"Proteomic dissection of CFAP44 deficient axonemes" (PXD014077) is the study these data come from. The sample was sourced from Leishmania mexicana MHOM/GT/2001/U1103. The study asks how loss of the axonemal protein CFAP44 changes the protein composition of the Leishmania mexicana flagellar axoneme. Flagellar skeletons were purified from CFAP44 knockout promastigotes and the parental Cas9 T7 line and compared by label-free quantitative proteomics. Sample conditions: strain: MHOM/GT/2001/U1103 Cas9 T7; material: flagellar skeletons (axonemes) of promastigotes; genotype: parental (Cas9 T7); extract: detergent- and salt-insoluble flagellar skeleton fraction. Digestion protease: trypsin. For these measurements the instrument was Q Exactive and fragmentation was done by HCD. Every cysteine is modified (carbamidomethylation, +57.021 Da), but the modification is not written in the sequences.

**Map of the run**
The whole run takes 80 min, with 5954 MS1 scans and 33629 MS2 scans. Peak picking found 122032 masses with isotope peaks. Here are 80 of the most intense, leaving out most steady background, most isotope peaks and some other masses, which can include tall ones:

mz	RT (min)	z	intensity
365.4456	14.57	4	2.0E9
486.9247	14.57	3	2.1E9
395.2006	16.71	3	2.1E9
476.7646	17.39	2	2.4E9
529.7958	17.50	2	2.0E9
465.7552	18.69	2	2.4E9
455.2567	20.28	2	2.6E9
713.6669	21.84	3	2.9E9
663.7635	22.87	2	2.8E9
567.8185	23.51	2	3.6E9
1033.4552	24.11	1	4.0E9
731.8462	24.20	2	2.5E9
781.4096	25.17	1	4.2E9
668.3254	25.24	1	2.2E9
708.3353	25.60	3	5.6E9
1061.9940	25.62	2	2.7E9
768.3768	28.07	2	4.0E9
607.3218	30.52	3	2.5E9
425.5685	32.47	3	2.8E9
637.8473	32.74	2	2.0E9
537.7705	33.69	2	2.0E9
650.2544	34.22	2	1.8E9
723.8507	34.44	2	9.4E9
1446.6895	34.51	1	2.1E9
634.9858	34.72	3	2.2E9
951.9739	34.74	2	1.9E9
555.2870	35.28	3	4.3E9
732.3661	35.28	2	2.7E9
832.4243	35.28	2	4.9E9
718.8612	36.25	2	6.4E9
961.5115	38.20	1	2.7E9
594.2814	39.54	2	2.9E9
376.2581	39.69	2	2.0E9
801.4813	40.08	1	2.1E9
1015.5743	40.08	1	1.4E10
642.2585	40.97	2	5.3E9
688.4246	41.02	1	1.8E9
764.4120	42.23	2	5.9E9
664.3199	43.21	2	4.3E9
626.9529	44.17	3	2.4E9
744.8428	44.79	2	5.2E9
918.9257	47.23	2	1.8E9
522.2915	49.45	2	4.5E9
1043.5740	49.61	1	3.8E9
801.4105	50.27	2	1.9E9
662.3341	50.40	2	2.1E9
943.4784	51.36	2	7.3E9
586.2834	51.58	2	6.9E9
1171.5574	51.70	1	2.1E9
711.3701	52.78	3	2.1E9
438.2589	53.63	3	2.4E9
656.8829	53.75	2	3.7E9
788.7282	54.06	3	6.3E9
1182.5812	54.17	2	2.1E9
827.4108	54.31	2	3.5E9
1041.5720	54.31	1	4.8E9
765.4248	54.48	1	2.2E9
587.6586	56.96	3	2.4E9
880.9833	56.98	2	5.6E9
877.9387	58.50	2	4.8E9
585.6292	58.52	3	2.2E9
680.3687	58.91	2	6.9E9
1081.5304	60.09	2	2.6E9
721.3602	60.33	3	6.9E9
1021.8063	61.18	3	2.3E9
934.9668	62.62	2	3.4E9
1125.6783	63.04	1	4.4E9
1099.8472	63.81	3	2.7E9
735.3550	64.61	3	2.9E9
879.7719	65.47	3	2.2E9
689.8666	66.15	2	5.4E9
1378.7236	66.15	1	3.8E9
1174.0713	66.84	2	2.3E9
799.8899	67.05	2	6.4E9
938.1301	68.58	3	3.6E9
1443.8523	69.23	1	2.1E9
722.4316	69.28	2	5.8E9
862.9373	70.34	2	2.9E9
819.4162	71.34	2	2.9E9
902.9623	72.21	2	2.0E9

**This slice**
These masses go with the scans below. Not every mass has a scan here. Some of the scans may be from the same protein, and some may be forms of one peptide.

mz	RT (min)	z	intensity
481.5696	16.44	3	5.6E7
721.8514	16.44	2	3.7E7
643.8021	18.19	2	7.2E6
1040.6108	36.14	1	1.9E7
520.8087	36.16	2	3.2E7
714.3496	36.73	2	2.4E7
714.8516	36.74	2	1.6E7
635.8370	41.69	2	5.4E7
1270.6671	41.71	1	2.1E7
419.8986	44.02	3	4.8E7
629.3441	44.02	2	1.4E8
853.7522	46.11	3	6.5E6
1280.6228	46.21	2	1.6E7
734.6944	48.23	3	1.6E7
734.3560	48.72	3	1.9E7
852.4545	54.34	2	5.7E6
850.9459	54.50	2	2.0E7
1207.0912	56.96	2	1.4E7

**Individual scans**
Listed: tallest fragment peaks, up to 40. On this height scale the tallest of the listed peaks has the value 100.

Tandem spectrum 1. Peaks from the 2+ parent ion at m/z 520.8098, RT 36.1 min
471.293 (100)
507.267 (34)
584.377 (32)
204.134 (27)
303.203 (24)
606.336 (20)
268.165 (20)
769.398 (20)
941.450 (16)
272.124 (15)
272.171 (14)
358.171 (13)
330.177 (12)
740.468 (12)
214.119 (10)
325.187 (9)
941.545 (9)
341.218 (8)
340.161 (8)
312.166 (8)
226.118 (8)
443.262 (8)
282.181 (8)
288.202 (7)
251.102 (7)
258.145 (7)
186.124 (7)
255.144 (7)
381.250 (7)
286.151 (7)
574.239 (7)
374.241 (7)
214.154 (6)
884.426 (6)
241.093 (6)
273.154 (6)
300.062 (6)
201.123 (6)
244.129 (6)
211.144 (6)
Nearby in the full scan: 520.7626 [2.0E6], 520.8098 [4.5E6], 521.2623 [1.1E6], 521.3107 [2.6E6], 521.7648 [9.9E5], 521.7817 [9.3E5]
Labelled peaks: 186.124: a3+, 204.134: y2+, 211.144: internal-LP, 214.119: b3+, 226.118: internal-SGV-H2O, 244.129: internal-SGV, 268.165: internal-PAV, 282.181: internal-LPA, 303.203: y3+, 325.187: internal-PAVG, 330.177: a5+, 340.161: b5-H2O+, 358.171: b5+, 374.241: y4+, 381.250: internal-VLPA, 471.293: y5+, 584.377: y6+, 740.468: y8+, 941.545: y11+
Rank 1: VGGSGVLPAVGK (99%)
Source protein: Uncharacterized protein (LMXM_08_29_1000, E9ALX2)
Looks chimeric with: VGDYVGFQR, charge 2, m/z 520.76; its peaks: 272.124: b3+, 507.267: y4+, 606.336: y5+, 769.398: y6+, 884.426: y7+, 941.450: y8+

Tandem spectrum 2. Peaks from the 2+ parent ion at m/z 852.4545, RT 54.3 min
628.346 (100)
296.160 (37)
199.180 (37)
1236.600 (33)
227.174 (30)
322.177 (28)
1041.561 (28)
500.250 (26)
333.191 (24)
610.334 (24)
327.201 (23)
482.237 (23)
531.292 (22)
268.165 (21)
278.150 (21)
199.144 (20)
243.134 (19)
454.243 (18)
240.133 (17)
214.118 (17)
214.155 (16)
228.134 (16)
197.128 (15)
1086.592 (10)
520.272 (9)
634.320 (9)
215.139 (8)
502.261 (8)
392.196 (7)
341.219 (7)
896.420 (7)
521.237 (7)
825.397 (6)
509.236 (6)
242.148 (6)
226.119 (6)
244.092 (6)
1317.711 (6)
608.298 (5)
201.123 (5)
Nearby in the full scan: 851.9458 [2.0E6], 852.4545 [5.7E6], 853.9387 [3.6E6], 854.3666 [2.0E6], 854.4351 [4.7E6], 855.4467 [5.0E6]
Labelled peaks: 199.144: b2+, 327.201: b3+, 392.196: y3+, 502.261: y9++, 521.237: y4+, 634.320: y5+
Rank 1: VVQLEENAAILEMNK isolated at M+3 (85%)
Source protein: Uncharacterized protein (LMXM_08_29_1000, E9ALX2)

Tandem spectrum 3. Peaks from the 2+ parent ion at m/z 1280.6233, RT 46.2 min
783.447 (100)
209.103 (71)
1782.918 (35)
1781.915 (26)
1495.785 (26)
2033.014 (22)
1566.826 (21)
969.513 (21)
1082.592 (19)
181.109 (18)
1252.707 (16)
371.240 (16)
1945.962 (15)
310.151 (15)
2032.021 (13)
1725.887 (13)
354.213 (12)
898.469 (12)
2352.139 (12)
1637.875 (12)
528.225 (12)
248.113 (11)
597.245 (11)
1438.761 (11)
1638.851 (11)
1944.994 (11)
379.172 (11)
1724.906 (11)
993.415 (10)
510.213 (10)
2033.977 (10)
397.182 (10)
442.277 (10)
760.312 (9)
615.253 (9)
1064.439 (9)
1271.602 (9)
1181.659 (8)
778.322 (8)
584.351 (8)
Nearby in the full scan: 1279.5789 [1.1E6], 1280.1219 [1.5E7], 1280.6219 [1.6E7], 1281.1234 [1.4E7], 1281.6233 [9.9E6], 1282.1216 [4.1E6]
Labelled peaks: 181.109: a2+, 209.103: b2+, 310.151: b3+, 354.213: y3-NH3+, 371.240: y3+, 379.172: b4-H2O+, 397.182: b4+, 442.277: y4+, 510.213: b5-H2O+, 528.225: b5+, 584.351: y6+, 597.245: b6-H2O+, 615.253: b6+, 760.312: b7-H2O+, 778.322: b7+, 783.447: y9+, 898.469: y10+, 969.513: y11+, 993.415: b10+, 1064.439: b11+, 1082.592: y12+, 1181.659: y13+, 1252.707: y14+, 1271.602: prec-NH3++, 1438.761: y16+, 1495.785: y17+, 1566.826: y18+, 1637.875: y19+, 1724.906: y20+, 1781.915: y21+, 1782.918: y21+ M+1, 1944.994: y22+, 2032.021: y23+, 2033.014: y23+ M+1
Rank 1: HATSMSYGSAAGGEAVIADGAAAAAPVR isolated at M+1 (99%)
Source protein: Uncharacterized protein (LMXM_08_29_1000, E9ALX2)

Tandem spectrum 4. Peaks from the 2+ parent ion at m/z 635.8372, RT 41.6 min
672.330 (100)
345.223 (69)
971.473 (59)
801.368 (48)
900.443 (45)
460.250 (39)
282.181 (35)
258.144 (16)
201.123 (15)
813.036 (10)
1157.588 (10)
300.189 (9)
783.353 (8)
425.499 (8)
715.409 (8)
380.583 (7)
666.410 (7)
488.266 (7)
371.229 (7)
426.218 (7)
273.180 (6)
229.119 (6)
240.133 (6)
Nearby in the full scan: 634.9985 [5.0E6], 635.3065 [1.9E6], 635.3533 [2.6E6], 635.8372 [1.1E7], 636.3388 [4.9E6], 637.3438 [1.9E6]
Labelled peaks: 201.123: b2+, 229.119: internal-VE, 240.133: internal-SVA-H2O, 258.144: internal-SVA, 282.181: b3-H2O+, 300.189: b3+, 345.223: y3+, 371.229: b4+, 460.250: y4+, 672.330: y6+, 783.353: y7-H2O+, 801.368: y7+, 900.443: y8+, 971.473: y9+, 1157.588: y11+
Rank 1: ISVAVEPDDGLR (99%)
Source protein: Uncharacterized protein (LMXM_08_29_1000, E9ALX2)

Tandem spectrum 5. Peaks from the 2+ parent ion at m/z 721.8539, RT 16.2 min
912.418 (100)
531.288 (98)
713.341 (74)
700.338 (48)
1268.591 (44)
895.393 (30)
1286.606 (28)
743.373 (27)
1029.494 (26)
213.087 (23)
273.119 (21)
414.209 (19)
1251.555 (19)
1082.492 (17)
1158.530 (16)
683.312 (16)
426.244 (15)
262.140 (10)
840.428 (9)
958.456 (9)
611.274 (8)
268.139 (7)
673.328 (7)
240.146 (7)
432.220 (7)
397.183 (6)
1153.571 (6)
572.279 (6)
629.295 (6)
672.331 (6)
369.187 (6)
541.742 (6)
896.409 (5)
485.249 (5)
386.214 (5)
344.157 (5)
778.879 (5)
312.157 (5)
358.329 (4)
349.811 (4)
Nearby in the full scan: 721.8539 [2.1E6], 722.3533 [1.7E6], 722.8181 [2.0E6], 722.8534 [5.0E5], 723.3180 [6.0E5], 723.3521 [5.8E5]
Labelled peaks: 213.087: internal-PD, 268.139: b2-NH3+, 273.119: y2-NH3+, 312.157: internal-PDV, 344.157: y3-NH3+, 386.214: a3+, 397.183: b3-NH3+, 414.209: b3+, 432.220: y4+, 485.249: b4+, 531.288: y5+, 572.279: b5+, 629.295: y6-NH3+, 683.312: b6-NH3+, 700.338: b6+, 713.341: prec-NH3++, 743.373: y7+, 895.393: b8-NH3+, 912.418: b8+, 958.456: y9+, 1029.494: y10+, 1153.571: b11+, 1158.530: y11+, 1251.555: b12-NH3+, 1268.591: b12+, 1286.606: y12+
Rank 1: RQEASQPDVAADR (99%)
Source protein: Uncharacterized protein (LMXM_08_29_1000, E9ALX2)

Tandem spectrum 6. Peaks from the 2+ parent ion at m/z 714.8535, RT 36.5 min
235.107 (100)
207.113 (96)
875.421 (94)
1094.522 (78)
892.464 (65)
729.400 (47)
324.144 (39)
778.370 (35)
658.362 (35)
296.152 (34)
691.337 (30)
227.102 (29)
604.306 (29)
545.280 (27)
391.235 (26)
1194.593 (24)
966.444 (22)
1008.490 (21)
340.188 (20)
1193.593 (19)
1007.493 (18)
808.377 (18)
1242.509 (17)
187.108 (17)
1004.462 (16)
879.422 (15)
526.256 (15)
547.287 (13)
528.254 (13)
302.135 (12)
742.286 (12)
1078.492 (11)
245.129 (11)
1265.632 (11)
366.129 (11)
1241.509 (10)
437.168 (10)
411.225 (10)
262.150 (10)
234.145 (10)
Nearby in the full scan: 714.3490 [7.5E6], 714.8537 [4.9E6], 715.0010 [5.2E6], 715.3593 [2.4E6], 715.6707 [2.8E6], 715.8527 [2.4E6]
Labelled peaks: 187.108: internal-VS, 207.113: a2+, 235.107: b2+, 302.135: internal-VSD, 366.129: internal-SDY, 437.168: internal-SDYA, 528.254: y4-NH3+, 545.280: y4+, 658.362: y5+, 729.400: y6+, 892.464: y7+, 1007.493: y8+, 1008.490: y8+ M+1, 1094.522: y9+, 1193.593: y10+, 1194.593: y10+ M+1
Rank 1: YAVSDYALNQQR isolated at M+1 (99%)
Source protein: Uncharacterized protein (LMXM_08_29_1000, E9ALX2)

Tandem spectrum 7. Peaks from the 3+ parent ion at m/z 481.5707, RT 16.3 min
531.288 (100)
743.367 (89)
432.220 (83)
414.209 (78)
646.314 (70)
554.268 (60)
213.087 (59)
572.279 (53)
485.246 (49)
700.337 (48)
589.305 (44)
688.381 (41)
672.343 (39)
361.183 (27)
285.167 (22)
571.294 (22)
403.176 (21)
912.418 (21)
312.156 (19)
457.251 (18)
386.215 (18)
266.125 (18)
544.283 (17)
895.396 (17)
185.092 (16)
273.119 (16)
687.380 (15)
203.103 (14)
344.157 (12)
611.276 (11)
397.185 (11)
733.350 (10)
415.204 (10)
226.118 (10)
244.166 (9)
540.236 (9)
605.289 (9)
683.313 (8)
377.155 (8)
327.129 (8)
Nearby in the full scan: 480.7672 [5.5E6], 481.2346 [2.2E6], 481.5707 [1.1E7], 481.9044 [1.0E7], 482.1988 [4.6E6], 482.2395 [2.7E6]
Same neutral mass as scan 5, at another charge and at about the same time. The peaks in common include scan 5's b3+, b4+, b5+, b6+, b8+, y4+, y5+ and y7+.
Labelled peaks: 185.092: internal-PD-CO, 213.087: internal-PD, 226.118: internal-QP, 273.119: y2-NH3+, 285.167: b2+, 312.156: internal-PDV, 344.157: y3-NH3+, 361.183: y3+, 386.215: a3+, 397.185: b3-NH3+, 414.209: b3+, 432.220: y4+, 457.251: a4+, 485.246: b4+, 531.288: y5+, 544.283: a5+, 554.268: b5-H2O+, 572.279: b5+, 646.314: y6+, 672.343: a6+, 683.313: b6-NH3+, 700.337: b6+, 743.367: y7+, 895.396: b8-NH3+, 912.418: b8+
Rank 1: RQEASQPDVAADR (99%)
Source protein: Uncharacterized protein (LMXM_08_29_1000, E9ALX2)

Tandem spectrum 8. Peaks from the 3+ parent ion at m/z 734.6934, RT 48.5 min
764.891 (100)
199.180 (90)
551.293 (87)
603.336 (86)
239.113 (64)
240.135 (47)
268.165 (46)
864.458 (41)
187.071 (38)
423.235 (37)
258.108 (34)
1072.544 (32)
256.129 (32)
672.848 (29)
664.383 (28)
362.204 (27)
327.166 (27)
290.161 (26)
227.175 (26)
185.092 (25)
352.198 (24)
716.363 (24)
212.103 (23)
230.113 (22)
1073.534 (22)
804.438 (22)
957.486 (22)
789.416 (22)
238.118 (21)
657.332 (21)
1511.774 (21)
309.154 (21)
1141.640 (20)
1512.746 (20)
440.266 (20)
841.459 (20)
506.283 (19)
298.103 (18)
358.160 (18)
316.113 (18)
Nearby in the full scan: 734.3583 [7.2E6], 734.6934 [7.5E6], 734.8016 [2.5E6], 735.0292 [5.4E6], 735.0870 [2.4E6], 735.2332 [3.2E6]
Labelled peaks: 506.283: y4+, 603.336: y5+, 789.416: y6+
Rank 1: EAPSSSSPVAEGELAWPPPHR isolated at M+1 (60%)
Source protein: Uncharacterized protein (LMXM_08_29_1000, E9ALX2), if the peptide is right

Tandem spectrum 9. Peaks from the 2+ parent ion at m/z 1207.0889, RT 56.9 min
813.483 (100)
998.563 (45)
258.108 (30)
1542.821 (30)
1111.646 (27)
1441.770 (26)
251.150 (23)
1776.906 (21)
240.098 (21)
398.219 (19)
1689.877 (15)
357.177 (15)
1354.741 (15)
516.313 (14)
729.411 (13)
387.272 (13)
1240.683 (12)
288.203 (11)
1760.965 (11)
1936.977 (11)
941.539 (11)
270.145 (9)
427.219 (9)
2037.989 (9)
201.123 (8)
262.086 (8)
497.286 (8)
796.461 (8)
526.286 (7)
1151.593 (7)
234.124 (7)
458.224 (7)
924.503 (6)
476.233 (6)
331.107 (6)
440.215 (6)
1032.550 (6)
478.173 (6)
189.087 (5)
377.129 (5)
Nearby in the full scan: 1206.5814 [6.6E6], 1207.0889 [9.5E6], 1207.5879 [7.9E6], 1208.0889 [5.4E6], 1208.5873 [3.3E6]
Labelled peaks: 189.087: b2+, 201.123: internal-VT, 258.108: b3-H2O+, 262.086: internal-TC, 288.203: y2+, 357.177: b4-H2O+, 387.272: y3+, 427.219: internal-PTVE, 458.224: b5-H2O+, 476.233: b5+, 516.313: y4+, 526.286: internal-PTVEV, 796.461: y7-NH3+, 813.483: y7+, 924.503: y8-NH3+, 941.539: y8+, 998.563: y9+, 1111.646: y10+, 1240.683: y11+, 1354.741: y12+, 1441.770: y13+, 1542.821: y14+, 1689.877: y15+, 1776.906: y16+, 2037.989: y18+
Rank 1: STSVTCSFTSNELGQPTVEVLR isolated at M+1 (99%)
Source protein: Uncharacterized protein (LMXM_08_29_1000, E9ALX2)

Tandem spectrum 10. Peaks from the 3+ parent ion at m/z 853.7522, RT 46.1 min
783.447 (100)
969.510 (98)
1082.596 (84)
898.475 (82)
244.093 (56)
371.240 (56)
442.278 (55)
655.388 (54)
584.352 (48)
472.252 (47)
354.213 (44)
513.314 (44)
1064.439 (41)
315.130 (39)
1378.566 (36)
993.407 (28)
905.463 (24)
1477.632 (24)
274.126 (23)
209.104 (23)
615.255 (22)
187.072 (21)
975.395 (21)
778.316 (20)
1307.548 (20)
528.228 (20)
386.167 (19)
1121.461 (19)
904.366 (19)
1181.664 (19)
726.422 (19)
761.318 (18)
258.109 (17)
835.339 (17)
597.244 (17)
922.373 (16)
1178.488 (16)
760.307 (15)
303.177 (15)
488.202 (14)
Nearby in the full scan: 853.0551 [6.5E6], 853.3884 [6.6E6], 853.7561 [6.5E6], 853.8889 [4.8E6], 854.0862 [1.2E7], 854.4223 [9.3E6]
Labelled peaks: 187.072: internal-GE, 209.104: b2+, 244.093: internal-GGE, 258.109: internal-GEA, 315.130: internal-AGGE, 354.213: y3-NH3+, 371.240: y3+, 442.278: y4+, 488.202: b10-H2O++, 513.314: y5+, 528.228: b5+, 584.352: y6+, 597.244: b6-H2O+, 615.255: b6+, 655.388: y7+, 726.422: y8+, 760.307: b7-H2O+, 778.316: b7+, 783.447: y9+, 835.339: b8+, 898.475: y10+, 904.366: b9-H2O+, 922.373: b9+, 969.510: y11+, 975.395: b10-H2O+, 993.407: b10+, 1064.439: b11+, 1082.596: y12+, 1121.461: b12+, 1178.488: b13+, 1181.664: y13+, 1378.566: b15+, 1477.632: b16+
Rank 1: HATSMSYGSAAGGEAVIADGAAAAAPVR (99%)
Source protein: Uncharacterized protein (LMXM_08_29_1000, E9ALX2)

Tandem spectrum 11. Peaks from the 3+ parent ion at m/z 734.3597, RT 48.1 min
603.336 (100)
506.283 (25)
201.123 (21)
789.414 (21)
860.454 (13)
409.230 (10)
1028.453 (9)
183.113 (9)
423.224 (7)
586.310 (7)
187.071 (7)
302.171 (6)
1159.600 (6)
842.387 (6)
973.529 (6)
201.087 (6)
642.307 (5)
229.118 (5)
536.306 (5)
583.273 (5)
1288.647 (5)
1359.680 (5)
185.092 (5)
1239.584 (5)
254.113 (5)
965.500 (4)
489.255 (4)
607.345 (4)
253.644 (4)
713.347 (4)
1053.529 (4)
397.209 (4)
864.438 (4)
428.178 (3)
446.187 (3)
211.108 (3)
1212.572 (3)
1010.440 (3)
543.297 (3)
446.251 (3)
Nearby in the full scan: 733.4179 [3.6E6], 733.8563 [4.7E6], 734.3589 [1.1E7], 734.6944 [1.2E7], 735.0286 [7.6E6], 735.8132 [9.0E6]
Labelled peaks: 185.092: internal-PS, 187.071: internal-EG, 201.087: b2+, 253.644: y4++, 302.171: y5++, 397.209: internal-PVAE, 409.230: y3+, 446.187: internal-PSSSS, 489.255: y4-NH3+, 506.283: y4+, 583.273: internal-PVAEGE, 586.310: y5-NH3+, 603.336: y5+, 789.414: y6+, 842.387: b9+, 860.454: y7+, 973.529: y8+, 1159.600: y10+, 1288.647: y11+, 1359.680: y12+
Rank 1: EAPSSSSPVAEGELAWPPPHR (99%)
Source protein: Uncharacterized protein (LMXM_08_29_1000, E9ALX2)

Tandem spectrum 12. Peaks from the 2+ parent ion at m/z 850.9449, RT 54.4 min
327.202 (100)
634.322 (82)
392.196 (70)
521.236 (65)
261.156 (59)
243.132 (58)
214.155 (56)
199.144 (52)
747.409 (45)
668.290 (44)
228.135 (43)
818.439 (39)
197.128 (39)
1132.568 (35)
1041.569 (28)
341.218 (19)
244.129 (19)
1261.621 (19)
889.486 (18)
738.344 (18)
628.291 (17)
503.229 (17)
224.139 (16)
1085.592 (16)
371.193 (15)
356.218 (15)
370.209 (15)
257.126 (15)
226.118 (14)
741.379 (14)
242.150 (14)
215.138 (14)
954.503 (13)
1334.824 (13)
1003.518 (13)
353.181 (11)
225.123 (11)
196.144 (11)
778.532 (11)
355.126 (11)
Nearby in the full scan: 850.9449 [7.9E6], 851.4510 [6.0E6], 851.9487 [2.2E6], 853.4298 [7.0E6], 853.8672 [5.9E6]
Labelled peaks: 199.144: b2+, 214.155: internal-QL-CO, 215.138: internal-LE-CO, 225.123: internal-LE-H2O, 228.135: internal-VQ, 242.150: internal-QL, 243.132: internal-LE, 244.129: y2-NH3+, 257.126: internal-NAA, 261.156: y2+, 327.202: b3+, 341.218: internal-VQL, 353.181: internal-QLE-H2O, 356.218: internal-ILE, 370.209: internal-NAAI, 371.193: internal-QLE, 392.196: y3+, 503.229: y4-H2O+, 521.236: y4+, 634.322: y5+, 747.409: y6+, 818.439: y7+, 889.486: y8+, 954.503: b9+, 1003.518: y9+, 1132.568: y10+, 1261.621: y11+
Rank 1: VVQLEENAAILEMNK (99%)
Source protein: Uncharacterized protein (LMXM_08_29_1000, E9ALX2)

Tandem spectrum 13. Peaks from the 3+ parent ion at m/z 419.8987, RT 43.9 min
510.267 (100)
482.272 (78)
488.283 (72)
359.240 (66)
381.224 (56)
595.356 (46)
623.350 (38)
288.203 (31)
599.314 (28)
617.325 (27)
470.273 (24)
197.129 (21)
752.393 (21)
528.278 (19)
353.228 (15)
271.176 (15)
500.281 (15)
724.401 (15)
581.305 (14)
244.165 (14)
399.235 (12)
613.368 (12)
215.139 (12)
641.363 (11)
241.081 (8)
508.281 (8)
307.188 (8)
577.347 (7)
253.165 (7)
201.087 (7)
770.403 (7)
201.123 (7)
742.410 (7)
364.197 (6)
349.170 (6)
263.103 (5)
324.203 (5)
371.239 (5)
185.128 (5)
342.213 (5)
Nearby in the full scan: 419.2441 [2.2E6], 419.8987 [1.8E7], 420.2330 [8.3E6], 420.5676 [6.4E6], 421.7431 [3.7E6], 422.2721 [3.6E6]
Labelled peaks: 185.128: internal-AL, 201.087: internal-EA, 215.139: a2+, 271.176: y2-NH3+, 288.203: y2+, 342.213: y3-NH3+, 359.240: y3+, 371.239: a3+, 381.224: b3-H2O+, 399.235: b3+, 470.273: y4-H2O+, 488.283: y4+, 500.281: a4+, 508.281: y8++, 510.267: b4-H2O+, 528.278: b4+, 599.314: y5-H2O+, 613.368: a5+, 617.325: y5+, 623.350: b5-H2O+, 641.363: b5+, 742.410: a6+, 752.393: b6-H2O+, 770.403: b6+
Rank 1: ELRELEEALR (99%)
Source protein: Uncharacterized protein (LMXM_08_29_1000, E9ALX2)

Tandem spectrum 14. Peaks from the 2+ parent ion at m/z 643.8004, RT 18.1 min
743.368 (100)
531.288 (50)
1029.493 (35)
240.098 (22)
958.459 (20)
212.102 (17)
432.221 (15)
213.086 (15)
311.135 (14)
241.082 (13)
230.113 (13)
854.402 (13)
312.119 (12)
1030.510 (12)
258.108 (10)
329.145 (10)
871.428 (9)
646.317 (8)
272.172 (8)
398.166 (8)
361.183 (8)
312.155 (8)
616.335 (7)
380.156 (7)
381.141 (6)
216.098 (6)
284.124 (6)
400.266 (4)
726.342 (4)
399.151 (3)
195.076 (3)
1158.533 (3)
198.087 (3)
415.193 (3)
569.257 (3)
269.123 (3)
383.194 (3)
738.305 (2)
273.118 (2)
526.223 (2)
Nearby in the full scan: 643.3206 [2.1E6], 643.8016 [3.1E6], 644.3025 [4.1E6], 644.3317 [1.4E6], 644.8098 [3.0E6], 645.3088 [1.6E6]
Against scan 7, the neutral mass is about 156.10 Da lighter. Shared peaks include scan 7's y3+, y4+, y5+, y6+ and y7+. Moved by the same mass: that scan's b3+ to 258.108 (b2+ here), b4+ to 329.145 (b3+ here).
Labelled peaks: 198.087: internal-SQ-H2O, 213.086: internal-PD, 216.098: internal-SQ, 230.113: a2+, 240.098: b2-H2O+, 241.082: b2-NH3+, 258.108: b2+, 273.118: y2-NH3+, 311.135: b3-H2O+, 312.119: b3-NH3+, 312.155: internal-PDV, 329.145: b3+, 361.183: y3+, 383.194: internal-PDVA, 398.166: b4-H2O+, 399.151: b4-NH3+, 415.193: y4-NH3+, 432.221: y4+, 526.223: b5-H2O+, 531.288: y5+, 569.257: internal-PDVAAD, 646.317: y6+, 726.342: y7-NH3+, 738.305: b7-H2O+, 743.368: y7+, 854.402: y8-NH3+, 871.428: y8+, 958.459: y9+, 1029.493: y10+, 1158.533: y11+
Rank 1: QEASQPDVAADR (99%)
Source protein: Uncharacterized protein (LMXM_08_29_1000, E9ALX2)

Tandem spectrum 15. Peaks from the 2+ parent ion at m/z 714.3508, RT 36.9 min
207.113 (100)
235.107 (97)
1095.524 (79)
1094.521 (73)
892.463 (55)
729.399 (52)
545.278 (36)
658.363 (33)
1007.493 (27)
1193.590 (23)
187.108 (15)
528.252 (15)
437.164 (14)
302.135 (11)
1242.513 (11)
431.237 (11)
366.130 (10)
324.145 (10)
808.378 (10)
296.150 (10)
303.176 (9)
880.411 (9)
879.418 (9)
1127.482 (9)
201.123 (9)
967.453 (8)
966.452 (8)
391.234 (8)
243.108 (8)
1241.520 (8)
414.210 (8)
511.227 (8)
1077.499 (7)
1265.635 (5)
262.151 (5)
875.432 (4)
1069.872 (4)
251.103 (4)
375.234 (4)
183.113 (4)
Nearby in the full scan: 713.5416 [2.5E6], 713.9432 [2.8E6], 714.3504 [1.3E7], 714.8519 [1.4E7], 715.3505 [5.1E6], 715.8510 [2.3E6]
Labelled peaks: 187.108: internal-VS, 207.113: a2+, 235.107: b2+, 243.108: internal-NQ, 302.135: internal-VSD, 303.176: y2+, 366.130: internal-SDY, 414.210: y3-NH3+, 431.237: y3+, 437.164: internal-SDYA, 528.252: y4-NH3+, 545.278: y4+, 658.363: y5+, 729.399: y6+, 875.432: y7-NH3+, 892.463: y7+, 1007.493: y8+, 1077.499: y9-NH3+, 1094.521: y9+, 1095.524: y9+ M+1, 1193.590: y10+
Rank 1: YAVSDYALNQQR (99%)
Source protein: Uncharacterized protein (LMXM_08_29_1000, E9ALX2)

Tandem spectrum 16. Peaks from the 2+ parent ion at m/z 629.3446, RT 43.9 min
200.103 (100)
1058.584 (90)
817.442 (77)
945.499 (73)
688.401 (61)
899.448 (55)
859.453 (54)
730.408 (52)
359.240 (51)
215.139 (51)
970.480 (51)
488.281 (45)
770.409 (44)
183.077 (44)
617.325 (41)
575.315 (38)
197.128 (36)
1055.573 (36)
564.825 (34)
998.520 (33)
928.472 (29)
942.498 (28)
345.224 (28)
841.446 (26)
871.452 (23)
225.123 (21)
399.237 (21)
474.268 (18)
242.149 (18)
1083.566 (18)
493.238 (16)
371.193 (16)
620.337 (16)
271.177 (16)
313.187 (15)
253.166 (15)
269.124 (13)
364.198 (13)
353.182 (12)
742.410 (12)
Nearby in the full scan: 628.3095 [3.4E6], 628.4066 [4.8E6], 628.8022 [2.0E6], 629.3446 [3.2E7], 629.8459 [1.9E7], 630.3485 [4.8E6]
The same neutral mass as scan 13, in a different charge state and at about the same time. The peaks in common include that scan's b3+, b6+, y3+, y4+ and y5+.
Labelled peaks: 215.139: a2+, 225.123: b2-H2O+, 271.177: y2-NH3+, 359.240: y3+, 399.237: b3+, 488.281: y4+, 564.825: y9++, 617.325: y5+, 620.337: prec-H2O++, 730.408: y6+, 742.410: a6+, 770.409: b6+, 841.446: y7-H2O+, 859.453: y7+, 871.452: a7+, 899.448: b7+, 970.480: b8+, 998.520: y8-NH3+, 1055.573: a9+, 1083.566: b9+
Rank 1: ELRELEEALR (99%)
Source protein: Uncharacterized protein (LMXM_08_29_1000, E9ALX2)

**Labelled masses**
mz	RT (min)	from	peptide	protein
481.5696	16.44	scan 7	RQEASQPDVAADR	Uncharacterized protein (E9ALX2)
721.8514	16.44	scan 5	RQEASQPDVAADR	Uncharacterized protein (E9ALX2)
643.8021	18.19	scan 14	QEASQPDVAADR	Uncharacterized protein (E9ALX2)
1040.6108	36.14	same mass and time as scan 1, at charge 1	VGGSGVLPAVGK	Uncharacterized protein (E9ALX2)
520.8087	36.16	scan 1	VGGSGVLPAVGK	Uncharacterized protein (E9ALX2)
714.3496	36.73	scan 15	YAVSDYALNQQR	Uncharacterized protein (E9ALX2)
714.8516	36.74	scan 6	YAVSDYALNQQR isolated at M+1	Uncharacterized protein (E9ALX2)
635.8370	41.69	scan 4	ISVAVEPDDGLR	Uncharacterized protein (E9ALX2)
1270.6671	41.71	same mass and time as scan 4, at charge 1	ISVAVEPDDGLR	Uncharacterized protein (E9ALX2)
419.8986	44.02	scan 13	ELRELEEALR	Uncharacterized protein (E9ALX2)
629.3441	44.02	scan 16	ELRELEEALR	Uncharacterized protein (E9ALX2)
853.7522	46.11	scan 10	HATSMSYGSAAGGEAVIADGAAAAAPVR	Uncharacterized protein (E9ALX2)
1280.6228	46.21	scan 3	HATSMSYGSAAGGEAVIADGAAAAAPVR isolated at M+1	Uncharacterized protein (E9ALX2)
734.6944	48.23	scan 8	EAPSSSSPVAEGELAWPPPHR isolated at M+1 (uncertain)	Uncharacterized protein (E9ALX2), if the peptide is right
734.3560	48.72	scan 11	EAPSSSSPVAEGELAWPPPHR	Uncharacterized protein (E9ALX2)
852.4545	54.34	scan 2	VVQLEENAAILEMNK isolated at M+3	Uncharacterized protein (E9ALX2)
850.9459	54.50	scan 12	VVQLEENAAILEMNK	Uncharacterized protein (E9ALX2)
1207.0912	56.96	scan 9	STSVTCSFTSNELGQPTVEVLR isolated at M+1	Uncharacterized protein (E9ALX2)

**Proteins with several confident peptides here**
- Scans 1, 2, 3, 4, 5, 6, 7, 9, 10, 11, 12, 13, 14, 15 and 16: 10 peptides of Uncharacterized protein (LMXM_08_29_1000, E9ALX2). These scans cover residues 358-385, 405-472, 475-486, 489-503, 508-517 and 570-581 of its 628 residues. Scan 8 may belong here too.